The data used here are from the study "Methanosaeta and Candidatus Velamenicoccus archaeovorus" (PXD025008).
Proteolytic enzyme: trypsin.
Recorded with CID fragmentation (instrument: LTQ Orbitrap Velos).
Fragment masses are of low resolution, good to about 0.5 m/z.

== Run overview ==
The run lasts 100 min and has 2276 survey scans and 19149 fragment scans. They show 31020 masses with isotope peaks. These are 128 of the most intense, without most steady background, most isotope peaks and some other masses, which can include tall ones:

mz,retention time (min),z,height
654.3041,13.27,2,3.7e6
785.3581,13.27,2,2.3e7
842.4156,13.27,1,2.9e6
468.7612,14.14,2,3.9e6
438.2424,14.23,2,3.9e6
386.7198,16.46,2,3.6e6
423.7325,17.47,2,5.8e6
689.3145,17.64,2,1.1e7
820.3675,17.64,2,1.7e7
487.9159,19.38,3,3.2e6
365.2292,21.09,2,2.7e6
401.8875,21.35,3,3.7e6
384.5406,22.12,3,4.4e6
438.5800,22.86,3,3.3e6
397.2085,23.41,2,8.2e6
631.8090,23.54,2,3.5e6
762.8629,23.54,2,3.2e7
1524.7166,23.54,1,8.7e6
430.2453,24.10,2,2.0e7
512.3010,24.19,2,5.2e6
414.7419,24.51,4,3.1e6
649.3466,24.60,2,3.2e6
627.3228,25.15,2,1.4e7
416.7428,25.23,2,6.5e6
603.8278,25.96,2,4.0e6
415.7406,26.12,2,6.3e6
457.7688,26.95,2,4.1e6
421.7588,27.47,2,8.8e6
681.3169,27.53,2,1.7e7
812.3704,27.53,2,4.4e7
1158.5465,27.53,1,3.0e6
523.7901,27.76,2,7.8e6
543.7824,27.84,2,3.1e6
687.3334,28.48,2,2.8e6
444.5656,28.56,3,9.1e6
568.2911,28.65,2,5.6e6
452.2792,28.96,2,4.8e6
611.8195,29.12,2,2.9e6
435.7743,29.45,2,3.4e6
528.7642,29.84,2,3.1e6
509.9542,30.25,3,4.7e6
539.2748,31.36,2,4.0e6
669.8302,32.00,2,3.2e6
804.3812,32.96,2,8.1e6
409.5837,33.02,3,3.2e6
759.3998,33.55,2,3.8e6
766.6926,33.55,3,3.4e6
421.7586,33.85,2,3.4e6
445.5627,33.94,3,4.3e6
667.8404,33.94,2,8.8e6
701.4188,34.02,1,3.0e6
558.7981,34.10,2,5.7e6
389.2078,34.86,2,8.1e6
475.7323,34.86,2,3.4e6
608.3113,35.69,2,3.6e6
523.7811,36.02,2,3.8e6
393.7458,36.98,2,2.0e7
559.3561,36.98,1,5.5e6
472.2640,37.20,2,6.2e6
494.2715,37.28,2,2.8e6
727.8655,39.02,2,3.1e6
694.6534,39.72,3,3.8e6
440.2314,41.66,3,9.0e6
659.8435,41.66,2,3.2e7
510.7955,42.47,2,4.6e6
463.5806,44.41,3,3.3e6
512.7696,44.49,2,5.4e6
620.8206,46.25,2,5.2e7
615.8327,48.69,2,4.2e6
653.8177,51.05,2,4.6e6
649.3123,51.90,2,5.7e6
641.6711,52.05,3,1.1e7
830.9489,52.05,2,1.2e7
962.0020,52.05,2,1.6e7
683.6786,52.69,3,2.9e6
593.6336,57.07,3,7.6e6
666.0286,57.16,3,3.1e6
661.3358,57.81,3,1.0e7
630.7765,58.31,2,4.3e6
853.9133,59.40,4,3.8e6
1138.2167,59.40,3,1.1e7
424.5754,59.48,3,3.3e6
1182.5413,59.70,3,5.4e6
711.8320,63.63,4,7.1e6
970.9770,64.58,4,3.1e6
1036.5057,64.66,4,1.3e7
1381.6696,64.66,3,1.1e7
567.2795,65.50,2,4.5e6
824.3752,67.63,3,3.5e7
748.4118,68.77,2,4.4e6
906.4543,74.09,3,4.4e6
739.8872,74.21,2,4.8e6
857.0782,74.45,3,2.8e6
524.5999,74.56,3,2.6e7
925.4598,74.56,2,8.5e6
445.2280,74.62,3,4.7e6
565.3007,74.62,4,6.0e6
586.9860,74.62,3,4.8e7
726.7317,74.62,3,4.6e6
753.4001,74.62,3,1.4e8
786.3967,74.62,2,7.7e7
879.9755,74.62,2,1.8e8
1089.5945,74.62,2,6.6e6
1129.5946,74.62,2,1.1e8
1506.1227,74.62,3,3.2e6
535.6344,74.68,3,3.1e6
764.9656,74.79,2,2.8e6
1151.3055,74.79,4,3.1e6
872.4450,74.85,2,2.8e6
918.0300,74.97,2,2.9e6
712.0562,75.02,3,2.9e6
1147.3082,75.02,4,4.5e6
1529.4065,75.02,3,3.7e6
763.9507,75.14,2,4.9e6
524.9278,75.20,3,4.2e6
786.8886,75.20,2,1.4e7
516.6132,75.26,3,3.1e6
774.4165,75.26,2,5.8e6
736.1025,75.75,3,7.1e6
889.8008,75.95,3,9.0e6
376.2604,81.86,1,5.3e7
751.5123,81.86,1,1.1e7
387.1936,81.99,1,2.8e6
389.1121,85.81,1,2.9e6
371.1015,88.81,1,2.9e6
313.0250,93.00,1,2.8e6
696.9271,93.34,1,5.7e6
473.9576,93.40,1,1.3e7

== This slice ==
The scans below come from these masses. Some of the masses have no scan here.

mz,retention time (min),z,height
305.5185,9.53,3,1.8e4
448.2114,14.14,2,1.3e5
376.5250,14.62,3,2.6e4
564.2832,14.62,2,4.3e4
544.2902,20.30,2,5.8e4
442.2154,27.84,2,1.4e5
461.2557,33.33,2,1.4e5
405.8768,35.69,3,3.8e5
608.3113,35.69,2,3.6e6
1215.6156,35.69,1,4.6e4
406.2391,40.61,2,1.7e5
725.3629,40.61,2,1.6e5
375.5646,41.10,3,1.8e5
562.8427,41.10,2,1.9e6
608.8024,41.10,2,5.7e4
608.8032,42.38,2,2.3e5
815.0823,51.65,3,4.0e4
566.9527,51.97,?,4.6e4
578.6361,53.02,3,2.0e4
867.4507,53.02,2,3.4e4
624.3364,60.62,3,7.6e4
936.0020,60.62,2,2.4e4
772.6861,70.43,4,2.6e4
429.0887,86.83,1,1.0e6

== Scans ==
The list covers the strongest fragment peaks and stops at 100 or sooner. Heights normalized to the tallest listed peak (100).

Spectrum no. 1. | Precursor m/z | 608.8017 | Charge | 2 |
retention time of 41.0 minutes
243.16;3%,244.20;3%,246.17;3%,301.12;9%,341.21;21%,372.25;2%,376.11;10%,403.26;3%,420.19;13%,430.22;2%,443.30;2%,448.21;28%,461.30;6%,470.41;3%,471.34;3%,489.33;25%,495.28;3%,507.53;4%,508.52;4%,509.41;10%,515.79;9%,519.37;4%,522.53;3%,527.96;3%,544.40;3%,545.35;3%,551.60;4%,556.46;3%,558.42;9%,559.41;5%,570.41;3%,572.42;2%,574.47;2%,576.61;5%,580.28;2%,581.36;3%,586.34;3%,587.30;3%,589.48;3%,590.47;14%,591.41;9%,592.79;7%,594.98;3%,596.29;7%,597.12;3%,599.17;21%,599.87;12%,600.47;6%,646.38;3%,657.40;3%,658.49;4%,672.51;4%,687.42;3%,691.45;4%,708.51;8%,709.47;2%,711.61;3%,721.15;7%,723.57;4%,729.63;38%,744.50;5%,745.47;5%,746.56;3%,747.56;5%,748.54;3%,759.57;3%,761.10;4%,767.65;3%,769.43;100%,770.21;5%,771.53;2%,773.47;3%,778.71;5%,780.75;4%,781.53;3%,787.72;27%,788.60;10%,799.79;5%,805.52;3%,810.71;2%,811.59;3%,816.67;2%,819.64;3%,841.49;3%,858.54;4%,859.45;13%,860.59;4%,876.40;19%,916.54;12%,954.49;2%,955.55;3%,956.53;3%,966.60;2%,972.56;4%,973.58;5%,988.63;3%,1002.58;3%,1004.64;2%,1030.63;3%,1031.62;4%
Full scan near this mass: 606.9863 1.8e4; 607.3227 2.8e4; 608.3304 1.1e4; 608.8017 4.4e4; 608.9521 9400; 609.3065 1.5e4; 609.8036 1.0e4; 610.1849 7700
Interpreted peaks: 244.20 y2 +PK, 341.21 y3 +P, 509.41 y5 +PA, 769.43 y7 +PY, 916.54 y8 +F, 1030.63 y9 +N, 515.79 y9^2, 301.12 b3 +N(deam)AN, 448.21 b4 +F, 545.35 b5 +P, 876.40 b8 +YPA, 430.22 b4-H2O, 859.45 b8-NH3, 420.19 a4, 599.87 precursor-H2O^2, 860.59 b8-NH3 13C
Best candidate: N(deam)ANFPYPAPPK
Match confidence: favoured
Also possible: NAN(deam)FPYPAPPK [outside chance]
Same sequence; the site is what is uncertain.

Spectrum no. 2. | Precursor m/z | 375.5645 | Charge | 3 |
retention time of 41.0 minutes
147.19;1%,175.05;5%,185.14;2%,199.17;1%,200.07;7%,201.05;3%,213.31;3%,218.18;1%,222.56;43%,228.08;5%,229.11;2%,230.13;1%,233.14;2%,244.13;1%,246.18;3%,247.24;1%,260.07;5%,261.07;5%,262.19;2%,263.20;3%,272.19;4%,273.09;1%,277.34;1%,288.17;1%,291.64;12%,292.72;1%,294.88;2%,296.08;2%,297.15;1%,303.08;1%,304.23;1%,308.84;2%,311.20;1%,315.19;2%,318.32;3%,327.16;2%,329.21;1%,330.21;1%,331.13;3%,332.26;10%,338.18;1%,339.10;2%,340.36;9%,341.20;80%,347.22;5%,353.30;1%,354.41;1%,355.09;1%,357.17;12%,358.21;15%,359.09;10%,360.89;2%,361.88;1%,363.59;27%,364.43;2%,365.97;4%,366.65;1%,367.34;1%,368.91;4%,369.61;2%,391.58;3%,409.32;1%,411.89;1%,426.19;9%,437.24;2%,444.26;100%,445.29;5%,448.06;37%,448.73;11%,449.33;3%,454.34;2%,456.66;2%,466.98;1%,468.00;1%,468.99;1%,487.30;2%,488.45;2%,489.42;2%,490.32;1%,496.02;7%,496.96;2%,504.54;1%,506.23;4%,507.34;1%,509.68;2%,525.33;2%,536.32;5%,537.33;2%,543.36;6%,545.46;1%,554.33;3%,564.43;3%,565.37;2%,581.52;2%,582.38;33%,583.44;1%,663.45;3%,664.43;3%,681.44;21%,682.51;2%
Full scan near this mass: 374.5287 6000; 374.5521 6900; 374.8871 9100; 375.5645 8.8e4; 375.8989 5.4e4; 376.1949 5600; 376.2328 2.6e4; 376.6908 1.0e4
Interpreted peaks: 175.05 y1 +R, 246.18 y2 +A, 347.22 y3 +T, 444.26 y4 +P, 222.56 y4^2, 543.36 y5 +V, 272.19 y5^2, 582.38 b5, 291.64 b5^2, 681.44 b6 +V, 341.20 b6^2, 437.24 b4-NH3, 663.45 b6-H2O, 332.26 b6-H2O^2, 445.29 y4 13C, 583.44 b5 13C, 682.51 b6 13C
Best candidate: QLLVQVPTAR
Match confidence: secure

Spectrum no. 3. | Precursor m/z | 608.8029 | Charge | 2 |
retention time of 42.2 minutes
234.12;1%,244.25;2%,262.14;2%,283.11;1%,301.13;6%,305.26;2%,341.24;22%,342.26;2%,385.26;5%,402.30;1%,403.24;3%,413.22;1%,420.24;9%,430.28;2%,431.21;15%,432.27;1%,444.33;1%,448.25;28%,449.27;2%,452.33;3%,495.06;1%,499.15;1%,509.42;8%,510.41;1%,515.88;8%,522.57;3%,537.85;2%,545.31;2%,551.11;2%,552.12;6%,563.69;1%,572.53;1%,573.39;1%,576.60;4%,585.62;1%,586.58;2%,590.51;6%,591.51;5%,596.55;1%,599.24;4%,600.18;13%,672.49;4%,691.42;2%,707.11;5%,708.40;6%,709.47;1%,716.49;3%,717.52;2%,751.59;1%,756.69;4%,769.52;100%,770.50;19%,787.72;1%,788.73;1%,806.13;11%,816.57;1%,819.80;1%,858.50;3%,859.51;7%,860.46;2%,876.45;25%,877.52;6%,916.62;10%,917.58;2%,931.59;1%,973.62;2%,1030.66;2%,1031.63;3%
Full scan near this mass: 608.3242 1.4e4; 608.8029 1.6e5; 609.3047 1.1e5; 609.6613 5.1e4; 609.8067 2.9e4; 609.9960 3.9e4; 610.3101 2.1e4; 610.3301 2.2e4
Interpreted peaks: 341.24 y3 +PPK, 509.42 y5 +PA, 672.49 y6 +Y, 769.52 y7 +P, 385.26 y7^2, 916.62 y8 +F, 1030.66 y9 +N, 515.88 y9^2, 301.13 b3 +N(deam)AN, 448.25 b4 +F, 708.40 b6 +PY, 876.45 b8 +PA, 430.28 b4-H2O, 431.21 b4-NH3, 691.42 b6-NH3, 858.50 b8-H2O, 859.51 b8-NH3, 420.24 a4, 600.18 precursor-H2O^2, 432.27 b4-NH3 13C, 449.27 b4 13C, 510.41 y5 13C, 709.47 b6 13C, 770.50 y7 13C, 860.46 b8-NH3 13C, 877.52 b8 13C, 917.58 y8 13C
Best candidate: N(deam)ANFPYPAPPK
Match confidence: probable
Also possible: NAN(deam)FPYPAPPK [outside chance]
Same sequence; the site is what is uncertain.

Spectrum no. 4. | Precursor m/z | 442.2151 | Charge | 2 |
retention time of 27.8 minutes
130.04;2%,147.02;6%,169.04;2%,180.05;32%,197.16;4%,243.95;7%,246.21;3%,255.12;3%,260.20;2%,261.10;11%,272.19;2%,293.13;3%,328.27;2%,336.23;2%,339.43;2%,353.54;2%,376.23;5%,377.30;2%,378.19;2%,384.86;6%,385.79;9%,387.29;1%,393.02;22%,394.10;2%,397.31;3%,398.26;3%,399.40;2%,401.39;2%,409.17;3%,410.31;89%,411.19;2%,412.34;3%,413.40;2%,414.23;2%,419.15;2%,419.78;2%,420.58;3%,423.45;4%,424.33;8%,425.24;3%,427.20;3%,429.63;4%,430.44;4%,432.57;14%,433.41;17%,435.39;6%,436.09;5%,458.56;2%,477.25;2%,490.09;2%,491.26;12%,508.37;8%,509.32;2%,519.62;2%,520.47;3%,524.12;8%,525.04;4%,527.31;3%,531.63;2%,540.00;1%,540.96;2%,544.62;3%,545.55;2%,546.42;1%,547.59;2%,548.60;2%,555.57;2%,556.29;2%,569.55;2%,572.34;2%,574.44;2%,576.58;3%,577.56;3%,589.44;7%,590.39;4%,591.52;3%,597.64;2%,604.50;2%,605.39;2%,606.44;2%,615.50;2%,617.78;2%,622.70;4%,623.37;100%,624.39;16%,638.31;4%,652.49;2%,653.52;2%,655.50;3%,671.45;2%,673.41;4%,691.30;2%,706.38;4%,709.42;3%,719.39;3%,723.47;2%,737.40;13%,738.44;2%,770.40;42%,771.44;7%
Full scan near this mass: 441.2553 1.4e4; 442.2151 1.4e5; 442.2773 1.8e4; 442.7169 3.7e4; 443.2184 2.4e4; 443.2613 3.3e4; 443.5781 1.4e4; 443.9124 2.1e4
Interpreted peaks: 246.21 y2 +VK, 508.37 y4 +DF, 623.37 y5 +D, 770.40 y6 +M(ox), 385.79 y6^2, 261.10 b2 +LM(ox), 376.23 b3 +D, 491.26 b4 +D, 638.31 b5 +F, 737.40 b6 +V, 605.39 y5-H2O, 719.39 b6-H2O, 709.42 a6, 433.41 precursor-H2O^2, 377.30 b3 13C, 509.32 y4 13C, 624.39 y5 13C, 738.44 b6 13C, 771.44 y6 13C
Best candidate: LM(ox)DDFVK
Match confidence: secure

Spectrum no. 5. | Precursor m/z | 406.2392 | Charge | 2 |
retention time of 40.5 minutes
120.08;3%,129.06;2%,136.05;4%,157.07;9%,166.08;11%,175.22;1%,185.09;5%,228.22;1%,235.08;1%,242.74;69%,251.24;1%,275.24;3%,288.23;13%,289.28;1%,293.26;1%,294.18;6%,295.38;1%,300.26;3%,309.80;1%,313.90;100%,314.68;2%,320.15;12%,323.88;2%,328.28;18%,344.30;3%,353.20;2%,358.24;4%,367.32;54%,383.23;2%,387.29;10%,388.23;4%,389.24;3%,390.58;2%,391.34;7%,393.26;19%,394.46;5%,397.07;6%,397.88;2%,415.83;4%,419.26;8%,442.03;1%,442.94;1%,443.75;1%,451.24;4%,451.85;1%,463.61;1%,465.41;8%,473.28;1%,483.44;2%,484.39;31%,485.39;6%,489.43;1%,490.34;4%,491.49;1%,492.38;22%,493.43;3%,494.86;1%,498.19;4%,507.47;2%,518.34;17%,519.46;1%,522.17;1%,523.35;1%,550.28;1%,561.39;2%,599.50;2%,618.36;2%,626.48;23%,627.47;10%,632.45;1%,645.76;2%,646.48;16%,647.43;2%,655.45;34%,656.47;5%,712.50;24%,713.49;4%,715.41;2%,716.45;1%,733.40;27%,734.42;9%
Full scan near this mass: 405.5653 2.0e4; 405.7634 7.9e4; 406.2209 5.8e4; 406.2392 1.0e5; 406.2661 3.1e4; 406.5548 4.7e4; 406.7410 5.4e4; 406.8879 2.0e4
Interpreted peaks: 166.08 y1 +F, 294.18 y2 +K, 393.26 y3 +V, 492.38 y4 +V, 655.45 y5 +Y, 328.28 y5^2, 712.50 y6 +G, 157.07 b2 +VG, 320.15 b3 +Y, 419.26 b4 +V, 518.34 b5 +V, 646.48 b6 +K, 129.06 a2, 490.34 a5, 120.08 imm F, 136.05 imm Y, 493.43 y4 13C, 519.46 b5 13C, 647.43 b6 13C, 656.47 y5 13C, 713.49 y6 13C
Best candidate: VGYVVKF
Match confidence: secure

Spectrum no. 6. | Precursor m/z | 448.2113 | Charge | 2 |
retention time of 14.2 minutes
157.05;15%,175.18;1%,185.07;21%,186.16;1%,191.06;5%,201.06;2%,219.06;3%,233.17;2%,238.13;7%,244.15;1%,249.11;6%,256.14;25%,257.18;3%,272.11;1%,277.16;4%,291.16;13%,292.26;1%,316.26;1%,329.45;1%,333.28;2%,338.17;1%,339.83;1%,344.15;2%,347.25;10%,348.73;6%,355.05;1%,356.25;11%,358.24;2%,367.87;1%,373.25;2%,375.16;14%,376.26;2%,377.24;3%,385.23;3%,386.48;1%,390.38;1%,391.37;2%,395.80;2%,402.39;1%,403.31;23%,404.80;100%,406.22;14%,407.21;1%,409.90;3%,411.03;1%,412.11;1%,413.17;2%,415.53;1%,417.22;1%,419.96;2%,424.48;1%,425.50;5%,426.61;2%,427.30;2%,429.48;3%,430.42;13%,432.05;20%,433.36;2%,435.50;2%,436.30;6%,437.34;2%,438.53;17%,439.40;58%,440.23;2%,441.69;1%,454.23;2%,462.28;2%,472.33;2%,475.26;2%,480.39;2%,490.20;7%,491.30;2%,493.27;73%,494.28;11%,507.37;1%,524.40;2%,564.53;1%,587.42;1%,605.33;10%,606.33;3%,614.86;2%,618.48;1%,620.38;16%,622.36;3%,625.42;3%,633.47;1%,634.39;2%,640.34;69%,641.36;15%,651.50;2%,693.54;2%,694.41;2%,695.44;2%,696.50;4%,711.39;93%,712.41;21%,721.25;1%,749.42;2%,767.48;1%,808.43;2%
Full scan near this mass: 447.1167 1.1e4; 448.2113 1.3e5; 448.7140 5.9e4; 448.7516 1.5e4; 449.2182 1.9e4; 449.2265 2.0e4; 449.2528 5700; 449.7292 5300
Interpreted peaks: 291.16 y3 +GSK, 406.22 y4 +N(deam), 493.27 y5 +S, 640.34 y6 +F, 711.39 y7 +A, 356.25 y7^2, 404.80 y8^2 +P, 185.07 b2 +SP, 256.14 b3 +A, 403.31 b4 +F, 490.20 b5 +S, 605.33 b6 +N(deam), 475.26 y5-H2O, 622.36 y6-H2O, 347.25 y7-H2O^2, 238.13 b3-H2O, 385.23 b4-H2O, 472.33 b5-H2O, 157.05 a2, 439.40 precursor-H2O^2, 407.21 y4 13C, 491.30 b5 13C, 494.28 y5 13C, 606.33 b6 13C, 641.36 y6 13C, 712.41 y7 13C
Best candidate: SPAFSN(deam)GSK
Match confidence: secure

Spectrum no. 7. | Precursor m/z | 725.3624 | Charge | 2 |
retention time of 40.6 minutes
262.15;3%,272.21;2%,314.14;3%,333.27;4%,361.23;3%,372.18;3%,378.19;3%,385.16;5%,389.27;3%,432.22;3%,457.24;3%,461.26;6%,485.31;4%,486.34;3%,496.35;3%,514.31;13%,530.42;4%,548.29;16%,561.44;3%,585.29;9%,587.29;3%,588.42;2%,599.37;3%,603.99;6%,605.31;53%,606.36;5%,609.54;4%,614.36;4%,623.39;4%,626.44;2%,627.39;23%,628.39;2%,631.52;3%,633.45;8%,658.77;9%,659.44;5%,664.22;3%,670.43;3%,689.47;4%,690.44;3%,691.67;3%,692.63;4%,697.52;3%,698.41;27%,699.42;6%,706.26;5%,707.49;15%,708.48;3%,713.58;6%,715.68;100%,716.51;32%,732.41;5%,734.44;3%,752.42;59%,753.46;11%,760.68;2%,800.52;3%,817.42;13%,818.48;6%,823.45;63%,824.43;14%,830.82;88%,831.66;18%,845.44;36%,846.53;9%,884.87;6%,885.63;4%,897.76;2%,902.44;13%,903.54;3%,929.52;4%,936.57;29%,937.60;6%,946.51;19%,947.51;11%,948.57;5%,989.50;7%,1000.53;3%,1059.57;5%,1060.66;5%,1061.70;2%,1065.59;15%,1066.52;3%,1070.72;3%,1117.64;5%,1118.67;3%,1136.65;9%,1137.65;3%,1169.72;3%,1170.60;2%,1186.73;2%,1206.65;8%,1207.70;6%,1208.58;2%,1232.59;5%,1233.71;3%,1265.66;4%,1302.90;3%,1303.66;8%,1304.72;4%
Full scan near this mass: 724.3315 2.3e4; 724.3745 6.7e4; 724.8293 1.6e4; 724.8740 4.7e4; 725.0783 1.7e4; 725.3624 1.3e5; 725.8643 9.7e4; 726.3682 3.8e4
Interpreted peaks: 333.27 y3 +DAK, 461.26 y4 +Q, 548.29 y5 +S, 605.31 y6 +G, 752.42 y7 +F, 823.45 y8 +A, 936.57 y9 +I, 1065.59 y10 +E, 1136.65 y11 +A, 1265.66 y12 +E, 314.14 b3 +IAE, 385.16 b4 +A, 514.31 b5 +E, 627.39 b6 +I, 698.41 b7 +A, 845.44 b8 +F, 902.44 b9 +G, 989.50 b10 +S, 1117.64 b11 +Q, 1232.59 b12 +D, 1303.66 b13 +A, 587.29 y6-H2O, 734.44 y7-H2O, 496.35 b5-H2O, 599.37 a6, 670.43 a7, 817.42 a8, 606.36 y6 13C, 628.39 b6 13C, 699.42 b7 13C, 753.46 y7 13C, 824.43 y8 13C, 846.53 b8 13C, 903.54 b9 13C, 937.60 y9 13C, 1066.52 y10 13C, 1137.65 y11 13C, 1233.71 b12 13C, 1304.72 b13 13C
Best candidate: IAEAEIAFGSQDAK
Match confidence: secure

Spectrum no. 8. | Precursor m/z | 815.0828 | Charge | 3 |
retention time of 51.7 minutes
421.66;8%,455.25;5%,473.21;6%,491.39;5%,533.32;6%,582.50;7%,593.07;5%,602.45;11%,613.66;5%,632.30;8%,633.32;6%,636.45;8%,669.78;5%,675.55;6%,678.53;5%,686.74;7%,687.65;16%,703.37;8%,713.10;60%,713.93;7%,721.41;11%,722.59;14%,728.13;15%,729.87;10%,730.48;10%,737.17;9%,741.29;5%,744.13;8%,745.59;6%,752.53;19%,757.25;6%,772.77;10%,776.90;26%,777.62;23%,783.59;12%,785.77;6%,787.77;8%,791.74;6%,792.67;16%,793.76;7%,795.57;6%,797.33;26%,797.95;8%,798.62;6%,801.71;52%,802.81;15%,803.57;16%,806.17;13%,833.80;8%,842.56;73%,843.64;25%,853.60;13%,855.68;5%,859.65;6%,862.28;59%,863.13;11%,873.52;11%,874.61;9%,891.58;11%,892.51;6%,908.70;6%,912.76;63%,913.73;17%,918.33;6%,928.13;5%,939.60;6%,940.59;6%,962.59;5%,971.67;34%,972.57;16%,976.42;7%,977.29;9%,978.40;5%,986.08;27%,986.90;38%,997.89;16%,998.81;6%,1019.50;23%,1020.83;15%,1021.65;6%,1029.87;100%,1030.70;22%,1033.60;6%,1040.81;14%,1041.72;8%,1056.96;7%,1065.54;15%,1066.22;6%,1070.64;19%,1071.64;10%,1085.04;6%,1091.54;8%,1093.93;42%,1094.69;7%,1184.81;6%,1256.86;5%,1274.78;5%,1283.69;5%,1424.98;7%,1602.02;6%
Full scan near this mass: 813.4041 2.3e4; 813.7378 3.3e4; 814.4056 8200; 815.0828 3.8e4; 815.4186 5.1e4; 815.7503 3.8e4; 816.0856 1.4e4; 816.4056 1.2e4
Interpreted peaks: 533.32 y5, 632.30 y6 +V, 745.59 y7 +I, 842.56 y8 +P, 971.67 y9 +E, 1070.64 y10 +V, 1256.86 y12 +GE, 1424.98 y14 +PA, 713.10 y14^2, 776.90 y15^2 +K, 833.80 y16^2 +L, 862.28 y17^2 +G, 912.76 y18^2 +T, 986.08 y19^2 +F, 1029.87 y20^2 +S, 1065.54 y21^2 +A, 1093.93 y22^2 +G, 772.77 y23^3 +E, 473.21 b6, 721.41 b8 +FT, 891.58 b10 +GL, 1019.50 b11 +K, 687.65 b15^2, 737.17 b16^2 +V, 1602.02 b17 +E, 801.71 b17^2, 1091.54 b23^2, 977.29 y19-H2O^2, 1020.83 y20-H2O^2, 455.25 b6-H2O, 602.45 b7-H2O, 703.37 b8-H2O, 873.52 b10-H2O, 728.13 b16-H2O^2, 792.67 b17-H2O^2, 843.64 y8 13C, 892.51 b10 13C, 972.57 y9 13C, 1071.64 y10 13C
Best candidate: AGEGASFTGLKPAGEVEPIVAEADK
Match confidence: secure

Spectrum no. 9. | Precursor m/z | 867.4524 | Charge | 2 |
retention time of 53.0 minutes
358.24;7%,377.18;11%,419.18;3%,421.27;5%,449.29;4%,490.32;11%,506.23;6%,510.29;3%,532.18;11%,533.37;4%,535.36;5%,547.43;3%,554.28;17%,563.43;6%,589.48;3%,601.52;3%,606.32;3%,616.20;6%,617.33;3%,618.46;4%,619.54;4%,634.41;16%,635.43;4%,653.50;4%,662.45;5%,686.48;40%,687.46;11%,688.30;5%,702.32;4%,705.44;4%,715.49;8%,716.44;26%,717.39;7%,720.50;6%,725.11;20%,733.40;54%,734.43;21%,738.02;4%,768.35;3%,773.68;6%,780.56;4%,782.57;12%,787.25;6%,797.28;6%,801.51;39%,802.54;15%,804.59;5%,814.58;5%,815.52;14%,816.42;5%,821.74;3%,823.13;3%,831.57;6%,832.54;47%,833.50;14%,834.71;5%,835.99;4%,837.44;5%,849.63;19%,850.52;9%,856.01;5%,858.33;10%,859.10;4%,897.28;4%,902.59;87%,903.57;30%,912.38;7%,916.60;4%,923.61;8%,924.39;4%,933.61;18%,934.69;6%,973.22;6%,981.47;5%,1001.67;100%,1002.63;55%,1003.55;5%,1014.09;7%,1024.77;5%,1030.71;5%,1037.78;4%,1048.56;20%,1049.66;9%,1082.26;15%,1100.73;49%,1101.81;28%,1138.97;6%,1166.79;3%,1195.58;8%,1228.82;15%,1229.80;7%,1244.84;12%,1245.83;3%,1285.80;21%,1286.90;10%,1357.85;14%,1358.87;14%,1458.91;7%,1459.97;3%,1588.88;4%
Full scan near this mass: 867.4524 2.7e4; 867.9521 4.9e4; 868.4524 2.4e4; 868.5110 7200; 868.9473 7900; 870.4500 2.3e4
Interpreted peaks: 377.18 y3 +TEK, 490.32 y4 +L, 589.48 y5 +V, 686.48 y6 +P, 801.51 y7 +D, 902.59 y8 +T, 1001.67 y9 +V, 1100.73 y10 +V, 1228.82 y11 +Q, 1285.80 y12 +G, 725.11 y13^2 +Y, 782.57 y14^2 +D, 449.29 b4, 634.41 b6 +GQ, 733.40 b7 +V, 832.54 b8 +V, 933.61 b9 +T, 1048.56 b10 +D, 1244.84 b12 +PV, 1357.85 b13 +L, 1458.91 b14 +T, 715.49 b7-H2O, 716.44 b7-NH3, 814.58 b8-H2O, 815.52 b8-NH3, 916.60 b9-NH3, 421.27 a4, 705.44 a7, 858.33 precursor-H2O^2, 635.43 b6 13C, 687.46 y6 13C, 717.39 b7-NH3 13C, 734.43 b7 13C, 802.54 y7 13C, 816.42 b8-NH3 13C, 833.50 b8 13C, 903.57 y8 13C, 934.69 b9 13C, 1002.63 y9 13C, 1049.66 b10 13C, 1101.81 y10 13C, 1229.80 y11 13C, 1245.83 b12 13C, 1286.90 y12 13C, 1358.87 b13 13C, 1459.97 b14 13C
Best candidate: GIDYGQVVTDPVLTEK
Match confidence: secure

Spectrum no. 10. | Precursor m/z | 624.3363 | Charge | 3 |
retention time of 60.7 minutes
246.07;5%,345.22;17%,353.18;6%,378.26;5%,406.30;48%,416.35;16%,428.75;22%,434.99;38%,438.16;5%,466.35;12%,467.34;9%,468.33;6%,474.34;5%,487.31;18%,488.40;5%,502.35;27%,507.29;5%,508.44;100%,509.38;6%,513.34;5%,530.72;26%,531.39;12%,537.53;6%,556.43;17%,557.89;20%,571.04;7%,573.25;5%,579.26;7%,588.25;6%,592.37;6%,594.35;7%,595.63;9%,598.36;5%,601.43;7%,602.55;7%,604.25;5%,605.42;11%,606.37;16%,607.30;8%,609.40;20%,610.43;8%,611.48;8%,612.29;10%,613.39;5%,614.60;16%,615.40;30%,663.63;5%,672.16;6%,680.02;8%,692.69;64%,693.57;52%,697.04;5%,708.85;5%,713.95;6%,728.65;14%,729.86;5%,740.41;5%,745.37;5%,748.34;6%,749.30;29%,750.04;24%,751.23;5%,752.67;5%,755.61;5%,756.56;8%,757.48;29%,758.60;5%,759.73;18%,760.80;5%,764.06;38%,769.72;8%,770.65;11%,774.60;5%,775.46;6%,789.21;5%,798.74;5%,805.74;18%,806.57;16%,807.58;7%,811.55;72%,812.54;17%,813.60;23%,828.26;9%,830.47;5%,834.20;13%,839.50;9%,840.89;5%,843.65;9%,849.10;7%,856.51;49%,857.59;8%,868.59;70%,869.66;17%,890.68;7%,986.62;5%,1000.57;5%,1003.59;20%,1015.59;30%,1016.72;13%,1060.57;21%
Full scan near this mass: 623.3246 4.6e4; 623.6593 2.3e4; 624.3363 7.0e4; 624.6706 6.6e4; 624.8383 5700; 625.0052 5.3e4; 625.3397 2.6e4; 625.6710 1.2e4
Interpreted peaks: 345.22 y3 +VAR, 416.35 y4 +A, 487.31 y5 +A, 615.40 y6 +Q, 811.55 y8 +PV, 406.30 y8^2, 868.59 y9 +G, 434.99 y9^2, 1015.59 y10 +F, 508.44 y10^2, 557.89 y11^2 +V, 680.02 y13^2 +IM, 843.65 y16^2 +QQA, 513.34 b5, 757.48 b7 +IM, 856.51 b8 +V, 1003.59 b9 +F, 502.35 b9^2, 1060.57 b10 +G, 530.72 b10^2, 692.69 b13^2 +PVQ, 728.65 b14^2 +A, 764.06 b15^2 +A, 813.60 b16^2 +V, 609.40 b6-NH3, 740.41 b7-NH3, 839.50 b8-NH3, 488.40 y5 13C, 610.43 b6-NH3 13C, 758.60 b7 13C, 812.54 y8 13C, 857.59 b8 13C, 869.66 y9 13C, 1016.72 y10 13C
Best candidate: NAQQAIMVFGPVQAAVAR
Match confidence: secure

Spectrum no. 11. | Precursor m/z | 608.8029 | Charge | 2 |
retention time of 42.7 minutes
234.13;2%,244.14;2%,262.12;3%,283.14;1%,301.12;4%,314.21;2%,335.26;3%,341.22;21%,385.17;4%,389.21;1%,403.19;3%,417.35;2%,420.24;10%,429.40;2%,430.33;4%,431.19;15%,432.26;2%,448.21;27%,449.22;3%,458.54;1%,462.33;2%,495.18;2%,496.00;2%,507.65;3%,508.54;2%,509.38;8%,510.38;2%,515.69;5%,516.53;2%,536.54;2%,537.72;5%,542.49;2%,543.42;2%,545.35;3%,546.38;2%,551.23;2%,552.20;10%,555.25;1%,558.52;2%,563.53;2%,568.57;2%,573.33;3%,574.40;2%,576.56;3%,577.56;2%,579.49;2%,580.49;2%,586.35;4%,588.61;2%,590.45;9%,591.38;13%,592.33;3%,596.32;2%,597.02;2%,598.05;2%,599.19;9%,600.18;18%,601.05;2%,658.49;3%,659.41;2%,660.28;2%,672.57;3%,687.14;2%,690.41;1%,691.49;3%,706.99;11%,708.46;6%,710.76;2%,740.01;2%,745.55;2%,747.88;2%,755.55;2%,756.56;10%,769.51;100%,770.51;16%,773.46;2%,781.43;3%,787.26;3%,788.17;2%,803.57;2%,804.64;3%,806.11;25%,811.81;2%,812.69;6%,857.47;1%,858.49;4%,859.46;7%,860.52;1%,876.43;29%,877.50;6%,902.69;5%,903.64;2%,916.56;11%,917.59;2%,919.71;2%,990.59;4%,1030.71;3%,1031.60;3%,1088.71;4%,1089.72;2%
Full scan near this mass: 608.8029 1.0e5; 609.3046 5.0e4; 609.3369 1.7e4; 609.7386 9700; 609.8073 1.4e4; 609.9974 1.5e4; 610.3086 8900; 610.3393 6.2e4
Same precursor as scan 3 and at about the same time. Shared peaks include that scan's b6, b8, y3, y5, y6, y7, y8 and y9.
Interpreted peaks: 244.14 y2 +PK, 341.22 y3 +P, 509.38 y5 +PA, 672.57 y6 +Y, 769.51 y7 +P, 916.56 y8 +F, 1030.71 y9 +N, 301.12 b3 +N(deam)AN, 448.21 b4 +F, 545.35 b5 +P, 708.46 b6 +Y, 876.43 b8 +PA, 431.19 b4-NH3, 858.49 b8-H2O, 859.46 b8-NH3, 420.24 a4, 600.18 precursor-H2O^2, 432.26 b4-NH3 13C, 449.22 b4 13C, 510.38 y5 13C, 770.51 y7 13C, 860.52 b8-NH3 13C, 877.50 b8 13C, 917.59 y8 13C
Best candidate: N(deam)ANFPYPAPPK
Match confidence: probable
Also possible: NAN(deam)FPYPAPPK [outside chance]
Same sequence; the site is what is uncertain.

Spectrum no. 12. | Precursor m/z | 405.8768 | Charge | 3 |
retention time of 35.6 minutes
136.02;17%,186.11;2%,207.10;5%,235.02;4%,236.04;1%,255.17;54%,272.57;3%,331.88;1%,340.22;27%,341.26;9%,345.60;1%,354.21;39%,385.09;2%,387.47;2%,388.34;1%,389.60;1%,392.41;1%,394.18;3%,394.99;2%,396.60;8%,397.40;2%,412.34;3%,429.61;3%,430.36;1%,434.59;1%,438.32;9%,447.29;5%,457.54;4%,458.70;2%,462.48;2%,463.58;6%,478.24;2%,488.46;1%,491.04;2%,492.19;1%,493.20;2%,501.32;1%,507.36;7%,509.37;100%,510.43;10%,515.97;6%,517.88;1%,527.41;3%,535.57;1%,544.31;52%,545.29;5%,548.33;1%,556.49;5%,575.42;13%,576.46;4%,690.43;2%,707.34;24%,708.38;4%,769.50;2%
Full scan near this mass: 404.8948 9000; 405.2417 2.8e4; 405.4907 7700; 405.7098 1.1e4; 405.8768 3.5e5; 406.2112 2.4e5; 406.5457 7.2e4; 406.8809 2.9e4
Compared with scan 3, this peptide measures about 0.98 Da lighter. Recurring here: scan 3's y3, y5, y7 and y9^2.
Interpreted peaks: 341.26 y3 +PPK, 412.34 y4 +A, 509.37 y5 +P, 255.17 y5^2, 769.50 y7 +PY, 515.97 y9^2 +NF, 447.29 b4, 544.31 b5 +P, 707.34 b6 +Y, 354.21 b6^2, 438.32 b8^2 +PA, 136.02 imm Y, 510.43 y5 13C, 545.29 b5 13C, 708.38 b6 13C
Best candidate: NANFPYPAPPK
Match confidence: secure

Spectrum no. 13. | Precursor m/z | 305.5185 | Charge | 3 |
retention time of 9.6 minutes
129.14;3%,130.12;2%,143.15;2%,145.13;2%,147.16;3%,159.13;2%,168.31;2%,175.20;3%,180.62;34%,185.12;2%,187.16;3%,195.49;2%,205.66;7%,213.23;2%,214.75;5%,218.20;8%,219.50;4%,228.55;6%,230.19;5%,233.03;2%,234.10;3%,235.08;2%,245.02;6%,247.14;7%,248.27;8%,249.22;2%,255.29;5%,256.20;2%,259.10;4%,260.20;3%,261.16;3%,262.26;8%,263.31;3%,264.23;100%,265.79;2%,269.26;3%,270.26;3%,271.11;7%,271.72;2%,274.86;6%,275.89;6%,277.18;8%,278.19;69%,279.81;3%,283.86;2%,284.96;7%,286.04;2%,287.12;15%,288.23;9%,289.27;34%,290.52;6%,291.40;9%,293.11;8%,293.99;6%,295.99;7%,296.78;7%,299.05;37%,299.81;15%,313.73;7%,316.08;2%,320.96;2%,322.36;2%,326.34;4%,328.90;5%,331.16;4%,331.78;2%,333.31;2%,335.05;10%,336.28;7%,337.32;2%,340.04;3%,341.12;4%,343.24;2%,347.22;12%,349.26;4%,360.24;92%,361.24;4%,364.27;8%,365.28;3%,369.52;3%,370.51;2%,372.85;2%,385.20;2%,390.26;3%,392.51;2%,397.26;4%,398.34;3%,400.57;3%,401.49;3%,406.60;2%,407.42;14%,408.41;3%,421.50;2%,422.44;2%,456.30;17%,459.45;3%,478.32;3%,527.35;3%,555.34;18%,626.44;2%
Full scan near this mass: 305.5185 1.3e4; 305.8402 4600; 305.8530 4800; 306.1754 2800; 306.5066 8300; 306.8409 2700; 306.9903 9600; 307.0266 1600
Interpreted peaks: no assignments
Best candidate: not identified

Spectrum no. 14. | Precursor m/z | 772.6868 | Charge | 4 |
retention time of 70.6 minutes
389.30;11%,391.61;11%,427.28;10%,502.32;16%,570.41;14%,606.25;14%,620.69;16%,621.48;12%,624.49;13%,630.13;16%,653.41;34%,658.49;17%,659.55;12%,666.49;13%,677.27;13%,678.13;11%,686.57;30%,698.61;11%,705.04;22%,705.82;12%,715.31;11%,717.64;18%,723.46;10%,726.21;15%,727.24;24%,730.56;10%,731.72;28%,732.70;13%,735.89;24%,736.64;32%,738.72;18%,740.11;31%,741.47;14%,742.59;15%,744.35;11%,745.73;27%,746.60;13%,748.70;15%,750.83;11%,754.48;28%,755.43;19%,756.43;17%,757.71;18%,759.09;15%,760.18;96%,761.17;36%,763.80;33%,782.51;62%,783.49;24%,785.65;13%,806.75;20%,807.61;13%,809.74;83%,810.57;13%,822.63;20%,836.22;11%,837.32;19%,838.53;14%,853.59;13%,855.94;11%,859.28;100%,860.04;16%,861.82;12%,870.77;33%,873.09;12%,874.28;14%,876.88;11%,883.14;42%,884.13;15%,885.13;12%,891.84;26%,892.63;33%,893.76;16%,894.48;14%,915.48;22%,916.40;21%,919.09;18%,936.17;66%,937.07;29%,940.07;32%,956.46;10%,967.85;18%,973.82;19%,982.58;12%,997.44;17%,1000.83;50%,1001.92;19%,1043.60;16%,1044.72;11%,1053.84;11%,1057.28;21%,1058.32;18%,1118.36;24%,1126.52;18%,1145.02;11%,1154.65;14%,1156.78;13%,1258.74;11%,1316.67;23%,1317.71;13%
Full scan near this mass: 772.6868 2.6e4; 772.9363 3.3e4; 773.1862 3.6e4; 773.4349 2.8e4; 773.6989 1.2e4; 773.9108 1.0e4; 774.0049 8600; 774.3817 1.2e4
Interpreted peaks: 570.41 y6, 782.51 y8 +PD, 853.59 y9 +A, 982.58 y10 +E, 653.41 y13^2 +PIL, 760.18 y15^2 +GR, 809.74 y16^2 +V, 859.28 y17^2 +V, 915.48 y18^2 +L, 624.49 b7, 894.48 b11, 1258.74 b14 +SNY, 735.89 b16^2 +LV, 785.65 b17^2 +V, 1053.84 b22^2, 1118.36 b23^2 +E, 883.14 b19-H2O^2, 783.49 y8 13C
Best candidate: VATPALAAAAGSNYLVVGRPILEAPDPLAAAK
Match confidence: secure

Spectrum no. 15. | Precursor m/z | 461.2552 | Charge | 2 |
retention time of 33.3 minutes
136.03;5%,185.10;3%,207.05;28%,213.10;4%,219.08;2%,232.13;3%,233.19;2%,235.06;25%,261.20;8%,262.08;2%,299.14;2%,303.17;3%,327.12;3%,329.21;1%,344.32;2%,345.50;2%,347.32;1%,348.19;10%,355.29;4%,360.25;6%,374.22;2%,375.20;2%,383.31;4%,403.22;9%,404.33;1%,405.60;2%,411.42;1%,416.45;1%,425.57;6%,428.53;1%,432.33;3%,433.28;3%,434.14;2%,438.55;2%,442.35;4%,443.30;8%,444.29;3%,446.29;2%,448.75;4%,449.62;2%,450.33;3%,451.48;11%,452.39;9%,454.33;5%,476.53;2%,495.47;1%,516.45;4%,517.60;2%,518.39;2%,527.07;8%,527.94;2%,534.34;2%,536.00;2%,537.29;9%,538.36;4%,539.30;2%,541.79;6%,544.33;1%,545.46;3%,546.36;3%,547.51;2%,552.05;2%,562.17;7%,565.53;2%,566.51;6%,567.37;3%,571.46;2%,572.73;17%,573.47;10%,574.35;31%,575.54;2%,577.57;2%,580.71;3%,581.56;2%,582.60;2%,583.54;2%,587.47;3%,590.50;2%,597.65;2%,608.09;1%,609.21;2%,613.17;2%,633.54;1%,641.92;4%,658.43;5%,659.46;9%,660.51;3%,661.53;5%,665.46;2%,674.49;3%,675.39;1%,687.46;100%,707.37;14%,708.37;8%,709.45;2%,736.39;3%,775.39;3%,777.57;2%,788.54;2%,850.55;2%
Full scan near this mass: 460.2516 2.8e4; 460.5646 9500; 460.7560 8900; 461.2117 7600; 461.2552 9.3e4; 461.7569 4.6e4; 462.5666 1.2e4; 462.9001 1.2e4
Interpreted peaks: 261.20 y2 +NK, 360.25 y3 +V, 574.35 y5 +DV, 687.46 y6 +L, 235.06 b2 +AY, 348.19 b3 +L, 661.53 b6 +DVV, 775.39 b7 +N, 207.05 a2, 136.03 imm Y, 575.54 y5 13C
Best candidate: AYLDVVNK
Match confidence: secure

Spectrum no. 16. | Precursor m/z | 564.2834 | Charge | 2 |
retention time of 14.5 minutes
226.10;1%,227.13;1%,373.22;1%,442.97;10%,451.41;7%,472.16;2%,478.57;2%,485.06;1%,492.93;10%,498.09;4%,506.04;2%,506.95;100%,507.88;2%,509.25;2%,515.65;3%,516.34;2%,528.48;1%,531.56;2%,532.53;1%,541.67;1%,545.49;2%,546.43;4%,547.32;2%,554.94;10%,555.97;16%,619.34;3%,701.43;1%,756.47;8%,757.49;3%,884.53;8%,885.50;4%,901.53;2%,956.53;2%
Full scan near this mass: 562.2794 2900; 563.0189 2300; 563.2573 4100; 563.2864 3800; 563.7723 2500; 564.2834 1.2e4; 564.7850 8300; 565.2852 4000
Interpreted peaks: 509.25 y4, 619.34 b5, 756.47 b6 +H, 506.95 b8^2 +QQ, 442.97 y7^2 or b7^2, 884.53 b7 or y7, 757.49 b6 13C
Best candidate: RSEVFHQQP
Match confidence: secure

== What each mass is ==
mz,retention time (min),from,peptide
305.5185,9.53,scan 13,not assigned
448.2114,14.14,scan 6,SPAFSN(deam)GSK
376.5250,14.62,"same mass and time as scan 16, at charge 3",RSEVFHQQP
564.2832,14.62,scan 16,RSEVFHQQP
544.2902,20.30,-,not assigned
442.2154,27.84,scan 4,LM(ox)DDFVK
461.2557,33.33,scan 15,AYLDVVNK
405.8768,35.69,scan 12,NANFPYPAPPK
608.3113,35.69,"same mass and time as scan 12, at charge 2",NANFPYPAPPK
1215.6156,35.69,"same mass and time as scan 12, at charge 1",NANFPYPAPPK
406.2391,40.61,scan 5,VGYVVKF
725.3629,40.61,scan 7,IAEAEIAFGSQDAK
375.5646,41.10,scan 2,QLLVQVPTAR
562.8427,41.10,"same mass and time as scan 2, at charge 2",QLLVQVPTAR
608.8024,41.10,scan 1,N(deam)ANFPYPAPPK (site uncertain)
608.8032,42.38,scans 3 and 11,N(deam)ANFPYPAPPK (site uncertain)
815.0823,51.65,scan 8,AGEGASFTGLKPAGEVEPIVAEADK
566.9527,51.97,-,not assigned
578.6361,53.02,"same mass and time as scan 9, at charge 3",GIDYGQVVTDPVLTEK
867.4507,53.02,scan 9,GIDYGQVVTDPVLTEK
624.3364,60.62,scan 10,NAQQAIMVFGPVQAAVAR
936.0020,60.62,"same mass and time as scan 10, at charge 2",NAQQAIMVFGPVQAAVAR
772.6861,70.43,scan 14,VATPALAAAAGSNYLVVGRPILEAPDPLAAAK
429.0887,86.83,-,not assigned